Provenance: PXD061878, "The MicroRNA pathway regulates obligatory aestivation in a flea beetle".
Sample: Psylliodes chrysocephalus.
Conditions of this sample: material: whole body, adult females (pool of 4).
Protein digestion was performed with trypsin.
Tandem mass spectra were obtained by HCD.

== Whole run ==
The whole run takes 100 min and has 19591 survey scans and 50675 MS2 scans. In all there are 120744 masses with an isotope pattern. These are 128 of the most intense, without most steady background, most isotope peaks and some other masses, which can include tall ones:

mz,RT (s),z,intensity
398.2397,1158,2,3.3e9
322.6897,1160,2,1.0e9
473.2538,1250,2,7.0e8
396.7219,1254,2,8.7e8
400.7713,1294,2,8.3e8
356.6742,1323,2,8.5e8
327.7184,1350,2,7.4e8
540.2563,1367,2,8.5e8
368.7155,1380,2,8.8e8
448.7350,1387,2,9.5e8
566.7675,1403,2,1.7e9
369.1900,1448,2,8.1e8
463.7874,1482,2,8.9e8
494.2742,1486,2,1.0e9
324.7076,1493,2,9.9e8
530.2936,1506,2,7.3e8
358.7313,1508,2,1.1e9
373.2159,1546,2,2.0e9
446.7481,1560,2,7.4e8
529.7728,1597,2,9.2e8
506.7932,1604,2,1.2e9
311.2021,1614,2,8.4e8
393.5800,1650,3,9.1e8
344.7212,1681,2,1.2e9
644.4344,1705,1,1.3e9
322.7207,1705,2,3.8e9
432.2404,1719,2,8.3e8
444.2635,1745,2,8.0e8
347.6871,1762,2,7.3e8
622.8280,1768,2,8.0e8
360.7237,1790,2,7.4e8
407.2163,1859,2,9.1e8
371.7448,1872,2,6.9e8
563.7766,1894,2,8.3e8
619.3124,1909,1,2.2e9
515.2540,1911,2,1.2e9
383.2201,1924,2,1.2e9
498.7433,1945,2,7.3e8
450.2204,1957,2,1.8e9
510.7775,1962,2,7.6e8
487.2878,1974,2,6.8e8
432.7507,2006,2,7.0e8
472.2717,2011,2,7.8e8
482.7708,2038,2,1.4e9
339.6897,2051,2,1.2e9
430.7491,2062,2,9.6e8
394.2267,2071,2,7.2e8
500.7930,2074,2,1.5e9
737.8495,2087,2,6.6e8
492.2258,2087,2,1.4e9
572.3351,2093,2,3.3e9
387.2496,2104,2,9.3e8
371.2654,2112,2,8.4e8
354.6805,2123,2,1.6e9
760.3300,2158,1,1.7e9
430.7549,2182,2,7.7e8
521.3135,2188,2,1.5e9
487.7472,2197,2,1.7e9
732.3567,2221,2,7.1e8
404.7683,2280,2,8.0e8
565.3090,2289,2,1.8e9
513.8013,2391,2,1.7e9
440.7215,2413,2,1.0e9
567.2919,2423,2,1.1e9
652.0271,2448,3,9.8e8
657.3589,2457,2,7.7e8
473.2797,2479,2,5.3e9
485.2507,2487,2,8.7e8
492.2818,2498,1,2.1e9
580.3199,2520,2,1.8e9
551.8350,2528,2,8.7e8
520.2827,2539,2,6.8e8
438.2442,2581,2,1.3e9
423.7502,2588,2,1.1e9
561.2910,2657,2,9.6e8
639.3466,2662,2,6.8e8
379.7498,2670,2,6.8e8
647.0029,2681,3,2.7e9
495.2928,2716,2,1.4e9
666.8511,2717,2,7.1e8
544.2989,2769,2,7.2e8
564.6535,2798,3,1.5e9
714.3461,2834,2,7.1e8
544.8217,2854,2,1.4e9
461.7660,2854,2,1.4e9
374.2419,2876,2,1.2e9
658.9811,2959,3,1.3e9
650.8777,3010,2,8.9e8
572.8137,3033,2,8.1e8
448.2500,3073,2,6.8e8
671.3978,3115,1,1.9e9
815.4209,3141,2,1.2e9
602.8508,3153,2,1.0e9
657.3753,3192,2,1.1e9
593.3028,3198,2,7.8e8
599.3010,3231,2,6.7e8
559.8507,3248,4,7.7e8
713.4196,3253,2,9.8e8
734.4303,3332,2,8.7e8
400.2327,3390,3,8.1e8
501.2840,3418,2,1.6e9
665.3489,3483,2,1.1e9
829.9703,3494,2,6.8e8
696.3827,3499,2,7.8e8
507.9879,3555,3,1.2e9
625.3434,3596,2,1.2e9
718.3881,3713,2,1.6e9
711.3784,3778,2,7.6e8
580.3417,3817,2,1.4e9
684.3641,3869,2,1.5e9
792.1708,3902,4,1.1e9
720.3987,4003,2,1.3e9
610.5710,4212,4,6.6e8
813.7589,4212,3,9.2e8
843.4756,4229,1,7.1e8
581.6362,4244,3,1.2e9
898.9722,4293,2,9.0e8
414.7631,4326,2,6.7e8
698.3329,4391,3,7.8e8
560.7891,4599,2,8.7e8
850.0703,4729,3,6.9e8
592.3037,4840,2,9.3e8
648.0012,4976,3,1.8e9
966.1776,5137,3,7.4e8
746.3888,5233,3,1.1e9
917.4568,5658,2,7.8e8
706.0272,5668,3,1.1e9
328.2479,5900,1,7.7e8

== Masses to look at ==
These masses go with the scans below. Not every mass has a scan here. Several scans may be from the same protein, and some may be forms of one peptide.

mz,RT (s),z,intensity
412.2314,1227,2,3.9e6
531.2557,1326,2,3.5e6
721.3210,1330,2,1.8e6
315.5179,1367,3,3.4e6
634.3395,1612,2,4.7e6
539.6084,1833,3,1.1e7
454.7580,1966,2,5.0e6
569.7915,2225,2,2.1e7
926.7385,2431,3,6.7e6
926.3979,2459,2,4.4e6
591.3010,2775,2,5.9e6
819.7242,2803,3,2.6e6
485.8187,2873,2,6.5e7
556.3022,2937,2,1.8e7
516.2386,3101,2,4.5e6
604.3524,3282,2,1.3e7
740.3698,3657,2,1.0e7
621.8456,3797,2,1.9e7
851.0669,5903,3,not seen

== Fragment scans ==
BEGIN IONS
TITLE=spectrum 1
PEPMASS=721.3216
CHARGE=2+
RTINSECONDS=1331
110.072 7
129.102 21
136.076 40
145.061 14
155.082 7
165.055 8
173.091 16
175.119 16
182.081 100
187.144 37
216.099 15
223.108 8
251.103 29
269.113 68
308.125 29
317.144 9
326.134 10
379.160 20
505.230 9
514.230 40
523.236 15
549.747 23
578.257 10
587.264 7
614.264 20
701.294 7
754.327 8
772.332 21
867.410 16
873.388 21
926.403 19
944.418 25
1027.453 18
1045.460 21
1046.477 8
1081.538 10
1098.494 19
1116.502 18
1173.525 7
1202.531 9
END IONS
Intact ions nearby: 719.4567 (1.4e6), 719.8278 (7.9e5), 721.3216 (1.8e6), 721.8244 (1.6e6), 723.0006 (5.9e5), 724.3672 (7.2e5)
Ions assigned: 182.081 y1 +Y, 269.113 y2 +S, 326.134 y3 +G, 614.264 b7, 701.294 b8 +S, 772.332 b9 +A, 873.388 b10 +T, 944.418 b11 +A, 1045.460 b12 +T, 523.236 b12²⁺, 1116.502 b13 +A, 1173.525 b14 +G, 587.264 b14²⁺, 251.103 y2-H2O, 308.125 y3-H2O, 379.160 y4-H2O, 754.327 b9-H2O, 926.403 b11-H2O, 1027.453 b12-H2O, 514.230 b12-H2O²⁺, 1098.494 b13-H2O, 549.747 b13-H2O²⁺, 578.257 b14-H2O²⁺, 145.061 internal-GS, 155.082 internal-AT-H2O, 173.091 internal-AT, 216.099 internal-AGS, 317.144 internal-TAGS, 110.072 H immonium, 136.076 Y immonium
Putative peptide: GGGFSHASATATAGSY, 0.99
Protein: Glycine-rich cell wall structural protein 1.8-like (PSYICH_LOCUS6022, A0A9P0CP03)

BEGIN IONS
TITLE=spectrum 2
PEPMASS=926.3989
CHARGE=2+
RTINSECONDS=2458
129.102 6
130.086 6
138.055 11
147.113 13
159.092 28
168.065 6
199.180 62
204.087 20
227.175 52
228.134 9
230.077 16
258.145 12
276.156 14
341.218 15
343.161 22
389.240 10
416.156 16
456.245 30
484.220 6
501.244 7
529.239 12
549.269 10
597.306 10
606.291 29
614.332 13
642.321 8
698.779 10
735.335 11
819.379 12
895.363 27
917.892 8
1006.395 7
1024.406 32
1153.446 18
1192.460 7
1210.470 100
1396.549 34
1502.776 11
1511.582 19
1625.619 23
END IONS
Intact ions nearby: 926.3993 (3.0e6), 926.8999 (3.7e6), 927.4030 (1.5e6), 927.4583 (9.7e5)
Ions assigned: 147.113 y1 +K, 276.156 y2 +E, 389.240 y3 +I, 549.269 y4 +C[Carbamidomethyl], 606.291 y5 +G, 735.335 y6 +E, 895.363 y7 +C[Carbamidomethyl], 1024.406 y8 +E, 1153.446 y9 +E, 1210.470 y10 +G, 1396.549 y11 +W, 698.779 y11²⁺, 1511.582 y12 +D, 1625.619 y13 +N, 227.175 b2 +IL, 341.218 b3 +N, 456.245 b4 +D, 642.321 b5 +W, 129.102 y1-H2O, 130.086 y1-NH3, 258.145 y2-H2O, 1006.395 y8-H2O, 1192.460 y10-H2O, 199.180 a2, 614.332 a5, 917.892 p-NH3²⁺, 228.134 internal-LN, 230.077 internal-ND, 343.161 internal-LND, 416.156 internal-NDW, 529.239 internal-LNDW, 159.092 W immonium
Putative peptide: ILNDWGEEC[Carbamidomethyl]EGC[Carbamidomethyl]IEK, 0.99
Protein: Mesencephalic astrocyte-derived neurotrophic factor homolog (PSYICH_LOCUS8308, A0A9P0CVZ7)

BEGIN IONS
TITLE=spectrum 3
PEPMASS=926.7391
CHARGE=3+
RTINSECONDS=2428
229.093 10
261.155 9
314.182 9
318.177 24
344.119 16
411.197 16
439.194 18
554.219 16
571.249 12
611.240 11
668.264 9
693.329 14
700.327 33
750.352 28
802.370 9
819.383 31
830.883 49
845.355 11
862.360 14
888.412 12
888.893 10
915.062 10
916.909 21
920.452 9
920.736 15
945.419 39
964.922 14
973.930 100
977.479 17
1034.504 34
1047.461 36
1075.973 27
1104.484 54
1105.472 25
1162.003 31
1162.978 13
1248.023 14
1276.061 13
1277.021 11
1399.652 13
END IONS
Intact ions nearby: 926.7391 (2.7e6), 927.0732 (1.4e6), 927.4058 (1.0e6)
Ions assigned: 261.155 y3 +GGK, 318.177 y4 +G, 693.329 y9, 750.352 y10 +G, 920.452 y12 +GL, 977.479 y13 +G, 1034.504 y14 +G, 1399.652 y19, 700.327 y19²⁺, 802.370 y21²⁺ +GF, 830.883 y22²⁺ +G, 916.909 y24²⁺ +GD, 945.419 y25²⁺ +G, 973.930 y26²⁺ +G, 1047.461 y27²⁺ +F, 1075.973 y28²⁺ +G, 1104.484 y29²⁺ +G, 1162.003 y30²⁺ +D, 571.249 b7, 964.922 y26-H2O²⁺, 439.194 b6-NH3, 554.219 b7-NH3, 611.240 b8-NH3, 668.264 b9-NH3, 920.736 p-H2O³⁺, 229.093 internal-GGN, 344.119 internal-GGND
Putative peptide: GGLGGNDGGFGGGDGGFGGGGHGGGLGGGGGFGGGK, 0.99
Protein: Glycine-rich cell wall structural protein 1.8-like (PSYICH_LOCUS6022, A0A9P0CP03)

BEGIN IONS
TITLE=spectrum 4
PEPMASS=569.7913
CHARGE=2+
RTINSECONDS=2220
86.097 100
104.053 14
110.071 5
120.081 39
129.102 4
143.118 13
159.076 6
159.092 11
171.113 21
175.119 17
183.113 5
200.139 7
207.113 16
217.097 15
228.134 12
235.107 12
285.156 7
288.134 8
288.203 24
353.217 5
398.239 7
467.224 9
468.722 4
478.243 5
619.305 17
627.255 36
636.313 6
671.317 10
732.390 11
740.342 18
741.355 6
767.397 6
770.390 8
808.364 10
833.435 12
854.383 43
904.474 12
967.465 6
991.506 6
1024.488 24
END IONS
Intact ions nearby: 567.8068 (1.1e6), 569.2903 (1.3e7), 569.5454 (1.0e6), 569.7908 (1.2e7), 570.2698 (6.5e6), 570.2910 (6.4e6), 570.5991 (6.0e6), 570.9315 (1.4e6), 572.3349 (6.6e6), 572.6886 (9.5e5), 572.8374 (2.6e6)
Ions assigned: 175.119 y1 +R, 288.203 y2 +I, 619.305 y5 +TDD, 732.390 y6 +L, 833.435 y7 +T, 904.474 y8 +A, 991.506 y9 +S, 235.107 b2 +FS, 217.097 b2-H2O, 288.134 b3-H2O, 207.113 a2, 159.076 internal-SA, 86.097 L/I immonium, 120.081 F immonium
Putative peptide: FSATLTDDIR, 0.99
Protein: Mesencephalic astrocyte-derived neurotrophic factor homolog (PSYICH_LOCUS8308, A0A9P0CVZ7)
Likely co-fragmented peptide: HLESFGVMGDSATAMR [z=3] - 467.224 b4, 478.243 y4, 636.313 y6, 671.317 b6, 808.364 y8

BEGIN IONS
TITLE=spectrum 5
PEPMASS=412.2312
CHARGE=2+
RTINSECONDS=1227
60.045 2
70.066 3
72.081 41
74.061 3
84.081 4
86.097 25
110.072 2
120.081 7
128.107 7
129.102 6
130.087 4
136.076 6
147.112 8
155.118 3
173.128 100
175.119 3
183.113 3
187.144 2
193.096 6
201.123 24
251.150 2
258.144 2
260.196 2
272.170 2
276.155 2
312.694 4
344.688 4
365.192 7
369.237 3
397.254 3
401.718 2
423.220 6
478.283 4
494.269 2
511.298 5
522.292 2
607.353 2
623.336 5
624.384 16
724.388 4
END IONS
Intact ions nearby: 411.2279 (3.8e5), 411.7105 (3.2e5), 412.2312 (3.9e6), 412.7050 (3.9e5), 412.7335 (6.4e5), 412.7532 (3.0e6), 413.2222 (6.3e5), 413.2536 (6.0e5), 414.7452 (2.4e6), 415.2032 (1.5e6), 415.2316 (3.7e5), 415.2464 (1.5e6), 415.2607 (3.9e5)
Ions assigned: 147.112 y1 +K, 276.155 y2 +E, 423.220 y3 +F, 522.292 y4 +V, 623.336 y5 +T, 724.388 y6 +T, 201.123 b2 +VT, 129.102 y1-H2O, 130.087 y1-NH3, 258.144 y2-H2O, 183.113 b2-H2O, 173.128 a2, 72.081 V immonium, 74.061 T immonium, 84.081 K-NH3 immonium, 120.081 F immonium
Putative peptide: VTTVFEK, 0.99
Protein: a variant or close relative of Lysosomal Pro-X carboxypeptidase (PSYICH_LOCUS14852, A0A9P0DCK7)

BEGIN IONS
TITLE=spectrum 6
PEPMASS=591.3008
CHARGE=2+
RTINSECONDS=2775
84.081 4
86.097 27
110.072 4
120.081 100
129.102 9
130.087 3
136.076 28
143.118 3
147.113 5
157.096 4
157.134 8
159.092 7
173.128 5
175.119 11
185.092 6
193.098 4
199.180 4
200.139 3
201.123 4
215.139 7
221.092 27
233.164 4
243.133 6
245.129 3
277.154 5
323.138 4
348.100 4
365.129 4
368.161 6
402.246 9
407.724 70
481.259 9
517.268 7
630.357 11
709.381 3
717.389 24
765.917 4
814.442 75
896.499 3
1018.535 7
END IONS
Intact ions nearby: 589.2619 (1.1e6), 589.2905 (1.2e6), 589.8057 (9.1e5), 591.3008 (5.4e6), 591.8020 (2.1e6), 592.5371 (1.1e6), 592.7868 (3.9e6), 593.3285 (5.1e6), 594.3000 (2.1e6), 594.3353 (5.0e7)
Ions assigned: 175.119 y1 +R, 402.246 y3 +QV, 517.268 y4 +D, 630.357 y5 +L, 717.389 y6 +S, 814.442 y7 +P, 407.724 y7²⁺, 481.259 y8²⁺ +F, 1018.535 y9 +G, 221.092 b2 +YG, 368.161 b3 +F, 193.098 a2, 157.096 internal-PS-CO, 173.128 internal-SL-CO, 185.092 internal-PS, 201.123 internal-SL, 245.129 internal-FP, 86.097 L/I immonium, 120.081 F immonium, 136.076 Y immonium
Putative peptide: YGFPSLDQVR, 0.99
Protein: Endonuclease (PSYICH_LOCUS10893, A0A9P0GJ32)

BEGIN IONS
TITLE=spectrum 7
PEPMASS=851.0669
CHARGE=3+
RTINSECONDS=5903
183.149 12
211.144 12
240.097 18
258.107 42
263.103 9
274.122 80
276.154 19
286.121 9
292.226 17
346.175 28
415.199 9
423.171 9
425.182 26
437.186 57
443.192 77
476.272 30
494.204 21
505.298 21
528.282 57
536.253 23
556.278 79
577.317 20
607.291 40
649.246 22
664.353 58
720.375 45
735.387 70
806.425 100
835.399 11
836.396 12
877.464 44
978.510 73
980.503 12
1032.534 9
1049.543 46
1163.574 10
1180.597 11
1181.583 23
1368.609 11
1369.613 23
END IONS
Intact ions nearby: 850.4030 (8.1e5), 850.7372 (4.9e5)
Ions assigned: no ion series assigned
Putative peptide: not identified
Several fragments fit a peptide of similar m/z: LC[Carbamidomethyl]YVALDFEQEMATAAASTSLEK [z=3] - 274.122 b2, 276.154 y2, 437.186 b3, 476.272 y4, 536.253 b4, 577.317 y5, 607.291 b5, 664.353 y6, 720.375 b6, 735.387 y7, 806.425 y8, 835.399 b7, 877.464 y9, 978.510 y10, 1049.543 y11, 1368.609 b11

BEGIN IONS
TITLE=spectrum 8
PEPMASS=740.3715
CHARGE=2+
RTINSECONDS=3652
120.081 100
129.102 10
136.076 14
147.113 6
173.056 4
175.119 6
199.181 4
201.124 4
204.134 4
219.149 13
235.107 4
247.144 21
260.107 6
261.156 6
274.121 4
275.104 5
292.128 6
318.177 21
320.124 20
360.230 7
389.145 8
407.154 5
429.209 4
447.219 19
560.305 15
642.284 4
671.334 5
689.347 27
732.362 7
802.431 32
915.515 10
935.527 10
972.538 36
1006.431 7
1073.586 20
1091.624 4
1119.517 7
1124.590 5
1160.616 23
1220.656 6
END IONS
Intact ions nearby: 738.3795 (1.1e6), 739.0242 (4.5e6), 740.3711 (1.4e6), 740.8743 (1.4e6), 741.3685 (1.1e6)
Ions assigned: 147.113 y1 +K, 204.134 y2 +G, 261.156 y3 +G, 318.177 y4 +G, 447.219 y5 +E, 560.305 y6 +I, 689.347 y7 +E, 802.431 y8 +I, 915.515 y9 +L, 972.538 y10 +G, 1073.586 y11 +T, 1160.616 y12 +S, 173.056 b2 +DG, 320.124 b3 +F, 407.154 b4 +S, 129.102 y1-H2O, 429.209 y5-H2O, 671.334 y7-H2O, 389.145 b4-H2O, 292.128 a3, 235.107 internal-FS, 120.081 F immonium
Putative peptide: DGFSTGLIEIEGGGK, 0.99
Protein: Glycine-rich cell wall structural protein 1.8-like (PSYICH_LOCUS6022, A0A9P0CP03)

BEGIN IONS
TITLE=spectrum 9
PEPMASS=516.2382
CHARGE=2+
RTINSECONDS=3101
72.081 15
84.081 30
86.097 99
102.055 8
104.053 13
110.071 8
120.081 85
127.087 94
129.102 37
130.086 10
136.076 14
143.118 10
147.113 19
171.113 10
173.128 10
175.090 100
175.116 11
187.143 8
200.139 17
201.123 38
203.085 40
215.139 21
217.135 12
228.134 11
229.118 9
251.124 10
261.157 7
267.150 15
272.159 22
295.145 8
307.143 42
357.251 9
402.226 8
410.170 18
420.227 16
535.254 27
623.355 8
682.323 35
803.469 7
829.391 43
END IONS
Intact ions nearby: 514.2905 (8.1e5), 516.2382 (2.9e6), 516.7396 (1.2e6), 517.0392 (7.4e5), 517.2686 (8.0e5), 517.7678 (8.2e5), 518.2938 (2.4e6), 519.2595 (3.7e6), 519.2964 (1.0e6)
Ions assigned: 147.113 y1 +K, 307.143 y2 +C[Carbamidomethyl], 420.227 y3 +L, 535.254 y4 +D, 682.323 y5 +F, 829.391 y6 +F, 203.085 b2 +AM, 129.102 y1-H2O, 130.086 y1-NH3, 175.090 a2, 201.123 internal-DL-CO, 229.118 internal-DL, 267.150 internal-FF-CO, 295.145 internal-FF, 410.170 internal-FFD, 84.081 K-NH3 immonium, 86.097 L/I immonium, 104.053 M immonium, 120.081 F immonium
Putative peptide: AMFFDLC[Carbamidomethyl]K, 0.99
Protein: Uncharacterized protein (PSYICH_LOCUS5278, A0A9P0G6P6)

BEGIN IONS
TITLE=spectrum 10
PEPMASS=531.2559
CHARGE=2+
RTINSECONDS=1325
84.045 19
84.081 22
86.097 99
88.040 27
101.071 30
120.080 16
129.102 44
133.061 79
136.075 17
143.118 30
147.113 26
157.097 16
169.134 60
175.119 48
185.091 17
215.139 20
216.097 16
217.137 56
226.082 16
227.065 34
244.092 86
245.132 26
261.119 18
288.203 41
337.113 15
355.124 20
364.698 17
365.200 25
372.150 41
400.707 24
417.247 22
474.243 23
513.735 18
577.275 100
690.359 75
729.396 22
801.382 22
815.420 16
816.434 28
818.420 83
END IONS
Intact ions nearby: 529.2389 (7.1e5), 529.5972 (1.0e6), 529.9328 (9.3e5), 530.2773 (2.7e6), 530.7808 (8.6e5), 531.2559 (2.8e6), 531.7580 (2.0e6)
Ions assigned: 175.119 y1 +R, 288.203 y2 +L, 417.247 y3 +E, 577.275 y4 +C[Carbamidomethyl], 690.359 y5 +I, 818.420 y6 +Q, 244.092 b2 +DQ, 372.150 b3 +Q, 400.707 y6-H2O²⁺, 226.082 b2-H2O, 227.065 b2-NH3, 355.124 b3-NH3, 88.040 a1, 216.097 a2, 84.045 E-H2O immonium, 86.097 L/I immonium, 101.071 Q immonium
Putative peptide: DQQIC[Carbamidomethyl]ELR, 0.99
Protein: Mesencephalic astrocyte-derived neurotrophic factor homolog (PSYICH_LOCUS8308, A0A9P0CVZ7)

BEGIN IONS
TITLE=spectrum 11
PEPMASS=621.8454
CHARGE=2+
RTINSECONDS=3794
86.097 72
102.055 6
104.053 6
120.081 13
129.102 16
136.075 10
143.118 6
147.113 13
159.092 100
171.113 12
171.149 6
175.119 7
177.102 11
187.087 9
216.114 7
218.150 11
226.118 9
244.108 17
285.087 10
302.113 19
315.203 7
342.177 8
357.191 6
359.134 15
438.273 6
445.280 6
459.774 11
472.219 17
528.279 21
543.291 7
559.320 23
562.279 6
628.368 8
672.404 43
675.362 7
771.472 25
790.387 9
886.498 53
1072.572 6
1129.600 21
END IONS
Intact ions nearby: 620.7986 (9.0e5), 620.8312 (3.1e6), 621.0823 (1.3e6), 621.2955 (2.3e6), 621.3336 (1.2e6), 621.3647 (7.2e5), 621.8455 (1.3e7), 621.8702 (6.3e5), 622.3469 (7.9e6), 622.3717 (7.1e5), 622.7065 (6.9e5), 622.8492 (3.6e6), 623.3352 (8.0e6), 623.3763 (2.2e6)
Ions assigned: 147.113 y1 +K, 218.150 y2 +A, 445.280 y4 +NL, 559.320 y5 +N, 672.404 y6 +I, 771.472 y7 +V, 886.498 y8 +D, 1072.572 y9 +W, 1129.600 y10 +G, 171.113 b2 +LG, 357.191 b3 +W, 472.219 b4 +D, 129.102 y1-H2O, 528.279 y9-NH3²⁺, 143.118 a2, 216.114 internal-GW-CO, 244.108 internal-GW, 302.113 internal-WD, 342.177 internal-INN, 359.134 internal-GWD, 86.097 L/I immonium, 159.092 W immonium
Putative peptide: LGWDVINNLAK, 0.99
Protein: Lysosomal Pro-X carboxypeptidase (PSYICH_LOCUS14852, A0A9P0DCK7)

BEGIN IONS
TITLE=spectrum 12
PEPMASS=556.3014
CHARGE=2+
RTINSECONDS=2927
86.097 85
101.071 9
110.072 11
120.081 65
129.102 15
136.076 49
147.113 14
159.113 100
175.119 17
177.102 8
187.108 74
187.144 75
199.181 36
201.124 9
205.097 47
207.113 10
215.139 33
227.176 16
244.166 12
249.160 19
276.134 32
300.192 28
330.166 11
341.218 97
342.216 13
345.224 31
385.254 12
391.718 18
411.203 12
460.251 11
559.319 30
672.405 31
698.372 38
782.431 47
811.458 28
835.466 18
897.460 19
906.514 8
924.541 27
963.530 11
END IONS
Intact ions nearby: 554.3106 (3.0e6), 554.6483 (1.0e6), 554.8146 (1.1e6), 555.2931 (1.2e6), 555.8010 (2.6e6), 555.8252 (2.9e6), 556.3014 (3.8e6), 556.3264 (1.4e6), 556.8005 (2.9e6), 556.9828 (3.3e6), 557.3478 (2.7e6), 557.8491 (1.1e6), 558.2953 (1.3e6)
Ions assigned: 175.119 y1 +R, 345.224 y3 +GL, 460.251 y4 +D, 559.319 y5 +V, 672.405 y6 +I, 835.466 y7 +Y, 963.530 y9 +GA, 205.097 b2 +FG, 276.134 b3 +A, 177.102 a2, 86.097 L/I immonium, 120.081 F immonium, 136.076 Y immonium
Putative peptide: FGAYIVDGLR selected as M+1, 0.90
Protein: Acetyl-CoA carboxylase (PSYICH_LOCUS350, A0A9P0CJ11)
Likely co-fragmented peptide: TLDPNWPLR [z=2] - 215.139 b2, 330.166 b3, 385.254 y3, 782.431 y6, 897.460 y7

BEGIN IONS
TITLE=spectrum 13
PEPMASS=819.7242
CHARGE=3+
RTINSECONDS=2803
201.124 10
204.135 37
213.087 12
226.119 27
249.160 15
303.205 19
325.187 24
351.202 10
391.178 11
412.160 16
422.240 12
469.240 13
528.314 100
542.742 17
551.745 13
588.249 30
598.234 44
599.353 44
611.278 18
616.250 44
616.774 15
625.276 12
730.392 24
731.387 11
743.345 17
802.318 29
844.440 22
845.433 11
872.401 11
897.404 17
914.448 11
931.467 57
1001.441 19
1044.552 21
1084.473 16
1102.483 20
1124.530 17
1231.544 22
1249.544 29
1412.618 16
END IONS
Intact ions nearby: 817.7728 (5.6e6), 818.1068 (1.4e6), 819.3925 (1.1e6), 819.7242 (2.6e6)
Ions assigned: 204.135 y2 +GK, 303.205 y3 +V, 528.314 y5 +PQ, 599.353 y6 +A, 730.392 y7 +M, 844.440 y8 +N, 931.467 y9 +S, 1044.552 y10 +L, 743.345 b6, 872.401 b7 +E, 1001.441 b8 +E, 1102.483 b9 +T, 551.745 b9²⁺, 1249.544 b10 +F, 625.276 b10²⁺, 1412.618 b11 +Y, 914.448 y9-NH3, 1084.473 b9-H2O, 542.742 b9-H2O²⁺, 1231.544 b10-H2O, 616.774 b10-NH3²⁺, 201.124 internal-LS, 226.119 internal-PQ, 325.187 internal-PQV
Putative peptide: YSQQHVEETFYLSNMAPQVGK selected as M+1, 0.99
Protein: Endonuclease (PSYICH_LOCUS10893, A0A9P0GJ32)

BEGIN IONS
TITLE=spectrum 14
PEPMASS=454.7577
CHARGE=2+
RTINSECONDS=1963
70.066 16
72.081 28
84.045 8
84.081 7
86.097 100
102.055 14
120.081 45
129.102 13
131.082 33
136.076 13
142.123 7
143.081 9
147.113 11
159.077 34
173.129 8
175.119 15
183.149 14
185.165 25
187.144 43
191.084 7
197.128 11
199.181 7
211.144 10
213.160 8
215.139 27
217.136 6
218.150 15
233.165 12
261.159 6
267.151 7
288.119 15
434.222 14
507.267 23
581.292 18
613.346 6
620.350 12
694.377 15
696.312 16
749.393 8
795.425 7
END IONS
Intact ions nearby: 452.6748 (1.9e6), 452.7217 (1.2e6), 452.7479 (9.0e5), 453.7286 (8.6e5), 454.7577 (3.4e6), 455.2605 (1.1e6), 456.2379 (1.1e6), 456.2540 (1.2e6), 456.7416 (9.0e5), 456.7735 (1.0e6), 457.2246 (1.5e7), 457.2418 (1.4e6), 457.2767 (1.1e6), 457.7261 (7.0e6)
Ions assigned: 147.113 y1 +K, 218.150 y2 +A, 434.222 y4 +TD, 581.292 y5 +F, 694.377 y6 +I, 795.425 y7 +T, 215.139 b2 +LT, 129.102 y1-H2O, 197.128 b2-H2O, 187.144 a2, 233.165 internal-IF-CO, 261.159 internal-IF, 288.119 internal-TDA, 84.081 K-NH3 immonium, 86.097 L/I immonium, 120.081 F immonium
Putative peptide: LTIFTDAK, 0.99
Protein: Elongin-B (PSYICH_LOCUS9990, A0A9P0CW31)

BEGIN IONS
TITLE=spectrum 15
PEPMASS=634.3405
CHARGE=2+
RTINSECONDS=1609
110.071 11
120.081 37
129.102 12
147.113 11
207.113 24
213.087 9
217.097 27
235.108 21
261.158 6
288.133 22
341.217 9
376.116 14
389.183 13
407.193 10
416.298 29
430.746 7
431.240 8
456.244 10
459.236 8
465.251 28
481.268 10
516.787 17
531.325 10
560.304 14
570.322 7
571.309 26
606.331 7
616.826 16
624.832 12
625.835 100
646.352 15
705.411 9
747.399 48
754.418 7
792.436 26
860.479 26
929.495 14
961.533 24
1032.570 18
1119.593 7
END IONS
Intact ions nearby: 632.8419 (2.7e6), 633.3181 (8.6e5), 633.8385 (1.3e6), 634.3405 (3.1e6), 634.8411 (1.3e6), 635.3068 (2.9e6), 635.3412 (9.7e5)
Ions assigned: 147.113 y1 +K, 416.298 y3 +IR, 531.325 y4 +D, 646.352 y5 +D, 747.399 y6 +T, 860.479 y7 +L, 430.746 y7²⁺, 961.533 y8 +T, 481.268 y8²⁺, 1032.570 y9 +A, 516.787 y9²⁺, 1119.593 y10 +S, 560.304 y10²⁺, 235.108 b2 +FS, 407.193 b4 +AT, 129.102 y1-H2O, 217.097 b2-H2O, 288.133 b3-H2O, 389.183 b4-H2O, 207.113 a2, 624.832 p-H2O²⁺, 120.081 F immonium
Putative peptide: FSATLTDDIRK selected as M+1, 0.99
Protein: Mesencephalic astrocyte-derived neurotrophic factor homolog (PSYICH_LOCUS8308, A0A9P0CVZ7)

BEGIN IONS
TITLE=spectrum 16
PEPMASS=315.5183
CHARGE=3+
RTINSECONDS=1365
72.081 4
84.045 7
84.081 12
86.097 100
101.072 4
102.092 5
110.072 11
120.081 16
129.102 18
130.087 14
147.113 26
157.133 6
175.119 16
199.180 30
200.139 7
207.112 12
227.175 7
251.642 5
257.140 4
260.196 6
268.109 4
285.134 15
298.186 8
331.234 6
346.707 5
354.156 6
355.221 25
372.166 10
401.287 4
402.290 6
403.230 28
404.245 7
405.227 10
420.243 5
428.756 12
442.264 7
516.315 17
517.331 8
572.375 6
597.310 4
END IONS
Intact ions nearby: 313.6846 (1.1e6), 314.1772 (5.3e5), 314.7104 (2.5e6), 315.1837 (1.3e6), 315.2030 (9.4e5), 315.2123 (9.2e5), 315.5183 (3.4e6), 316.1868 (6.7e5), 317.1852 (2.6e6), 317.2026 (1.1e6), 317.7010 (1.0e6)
Ions assigned: 147.113 y1 +K, 260.196 y2 +I, 331.234 y3 +A, 572.375 y5 +IQ, 355.221 y6²⁺ +H, 428.756 y7²⁺ +F, 372.166 b3 +SFH, 129.102 y1-H2O, 130.087 y1-NH3, 442.264 y4-NH3, 346.707 y6-NH3²⁺, 420.243 y7-NH3²⁺, 354.156 b3-H2O, 207.112 a2, 257.140 internal-FH-CO, 285.134 internal-FH, 84.045 Q-NH3 immonium, 84.081 K-NH3 immonium, 86.097 L/I immonium, 101.072 Q immonium, 110.072 H immonium, 120.081 F immonium
Putative peptide: SFHIQAIK selected as M+1, 0.99
Protein: Lysosomal Pro-X carboxypeptidase (PSYICH_LOCUS14852, A0A9P0DCK7)

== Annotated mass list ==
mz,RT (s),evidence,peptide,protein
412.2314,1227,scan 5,VTTVFEK,a variant or close relative of Lysosomal Pro-X carboxypeptidase (A0A9P0DCK7)
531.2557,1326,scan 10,DQQIC[Carbamidomethyl]ELR,Mesencephalic astrocyte-derived neurotrophic factor homolog (A0A9P0CVZ7)
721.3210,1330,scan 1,GGGFSHASATATAGSY,Glycine-rich cell wall structural protein 1.8-like (A0A9P0CP03)
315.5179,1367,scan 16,SFHIQAIK selected as M+1,Lysosomal Pro-X carboxypeptidase (A0A9P0DCK7)
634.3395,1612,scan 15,FSATLTDDIRK selected as M+1,Mesencephalic astrocyte-derived neurotrophic factor homolog (A0A9P0CVZ7)
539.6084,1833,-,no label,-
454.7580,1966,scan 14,LTIFTDAK,Elongin-B (A0A9P0CW31)
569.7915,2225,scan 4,FSATLTDDIR,Mesencephalic astrocyte-derived neurotrophic factor homolog (A0A9P0CVZ7)
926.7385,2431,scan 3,GGLGGNDGGFGGGDGGFGGGGHGGGLGGGGGFGGGK,Glycine-rich cell wall structural protein 1.8-like (A0A9P0CP03)
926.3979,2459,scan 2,ILNDWGEEC[Carbamidomethyl]EGC[Carbamidomethyl]IEK,Mesencephalic astrocyte-derived neurotrophic factor homolog (A0A9P0CVZ7)
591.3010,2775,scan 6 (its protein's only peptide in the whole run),YGFPSLDQVR,Endonuclease (A0A9P0GJ32) (rests on one peptide)
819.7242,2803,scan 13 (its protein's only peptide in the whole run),YSQQHVEETFYLSNMAPQVGK selected as M+1,Endonuclease (A0A9P0GJ32) (rests on one peptide)
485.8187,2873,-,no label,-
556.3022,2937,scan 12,FGAYIVDGLR selected as M+1,Acetyl-CoA carboxylase (A0A9P0CJ11)
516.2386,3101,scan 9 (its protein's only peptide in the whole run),AMFFDLC[Carbamidomethyl]K,Uncharacterized protein (A0A9P0G6P6) (rests on one peptide)
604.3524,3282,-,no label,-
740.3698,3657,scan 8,DGFSTGLIEIEGGGK,Glycine-rich cell wall structural protein 1.8-like (A0A9P0CP03)
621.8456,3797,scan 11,LGWDVINNLAK,Lysosomal Pro-X carboxypeptidase (A0A9P0DCK7)
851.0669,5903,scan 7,no label,-

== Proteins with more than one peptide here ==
- Scans 1, 3 and 8: 3 peptides of Glycine-rich cell wall structural protein 1.8-like (PSYICH_LOCUS6022, A0A9P0CP03). These scans cover residues 170-205, 605-619 and 807-822 of its 825 residues.
- Scans 2, 4, 10 and 15: 4 peptides of Mesencephalic astrocyte-derived neurotrophic factor homolog (PSYICH_LOCUS8308, A0A9P0CVZ7). These scans cover residues 35-45, 107-114 and 137-151 of its 168 residues.
- Scans 5, 11 and 16: 3 peptides of Lysosomal Pro-X carboxypeptidase (PSYICH_LOCUS14852, A0A9P0DCK7) or of its close relatives.
- Scans 6 and 13: 2 peptides of Endonuclease (PSYICH_LOCUS10893, A0A9P0GJ32). These scans cover residues 87-96 and 172-192 of its 318 residues.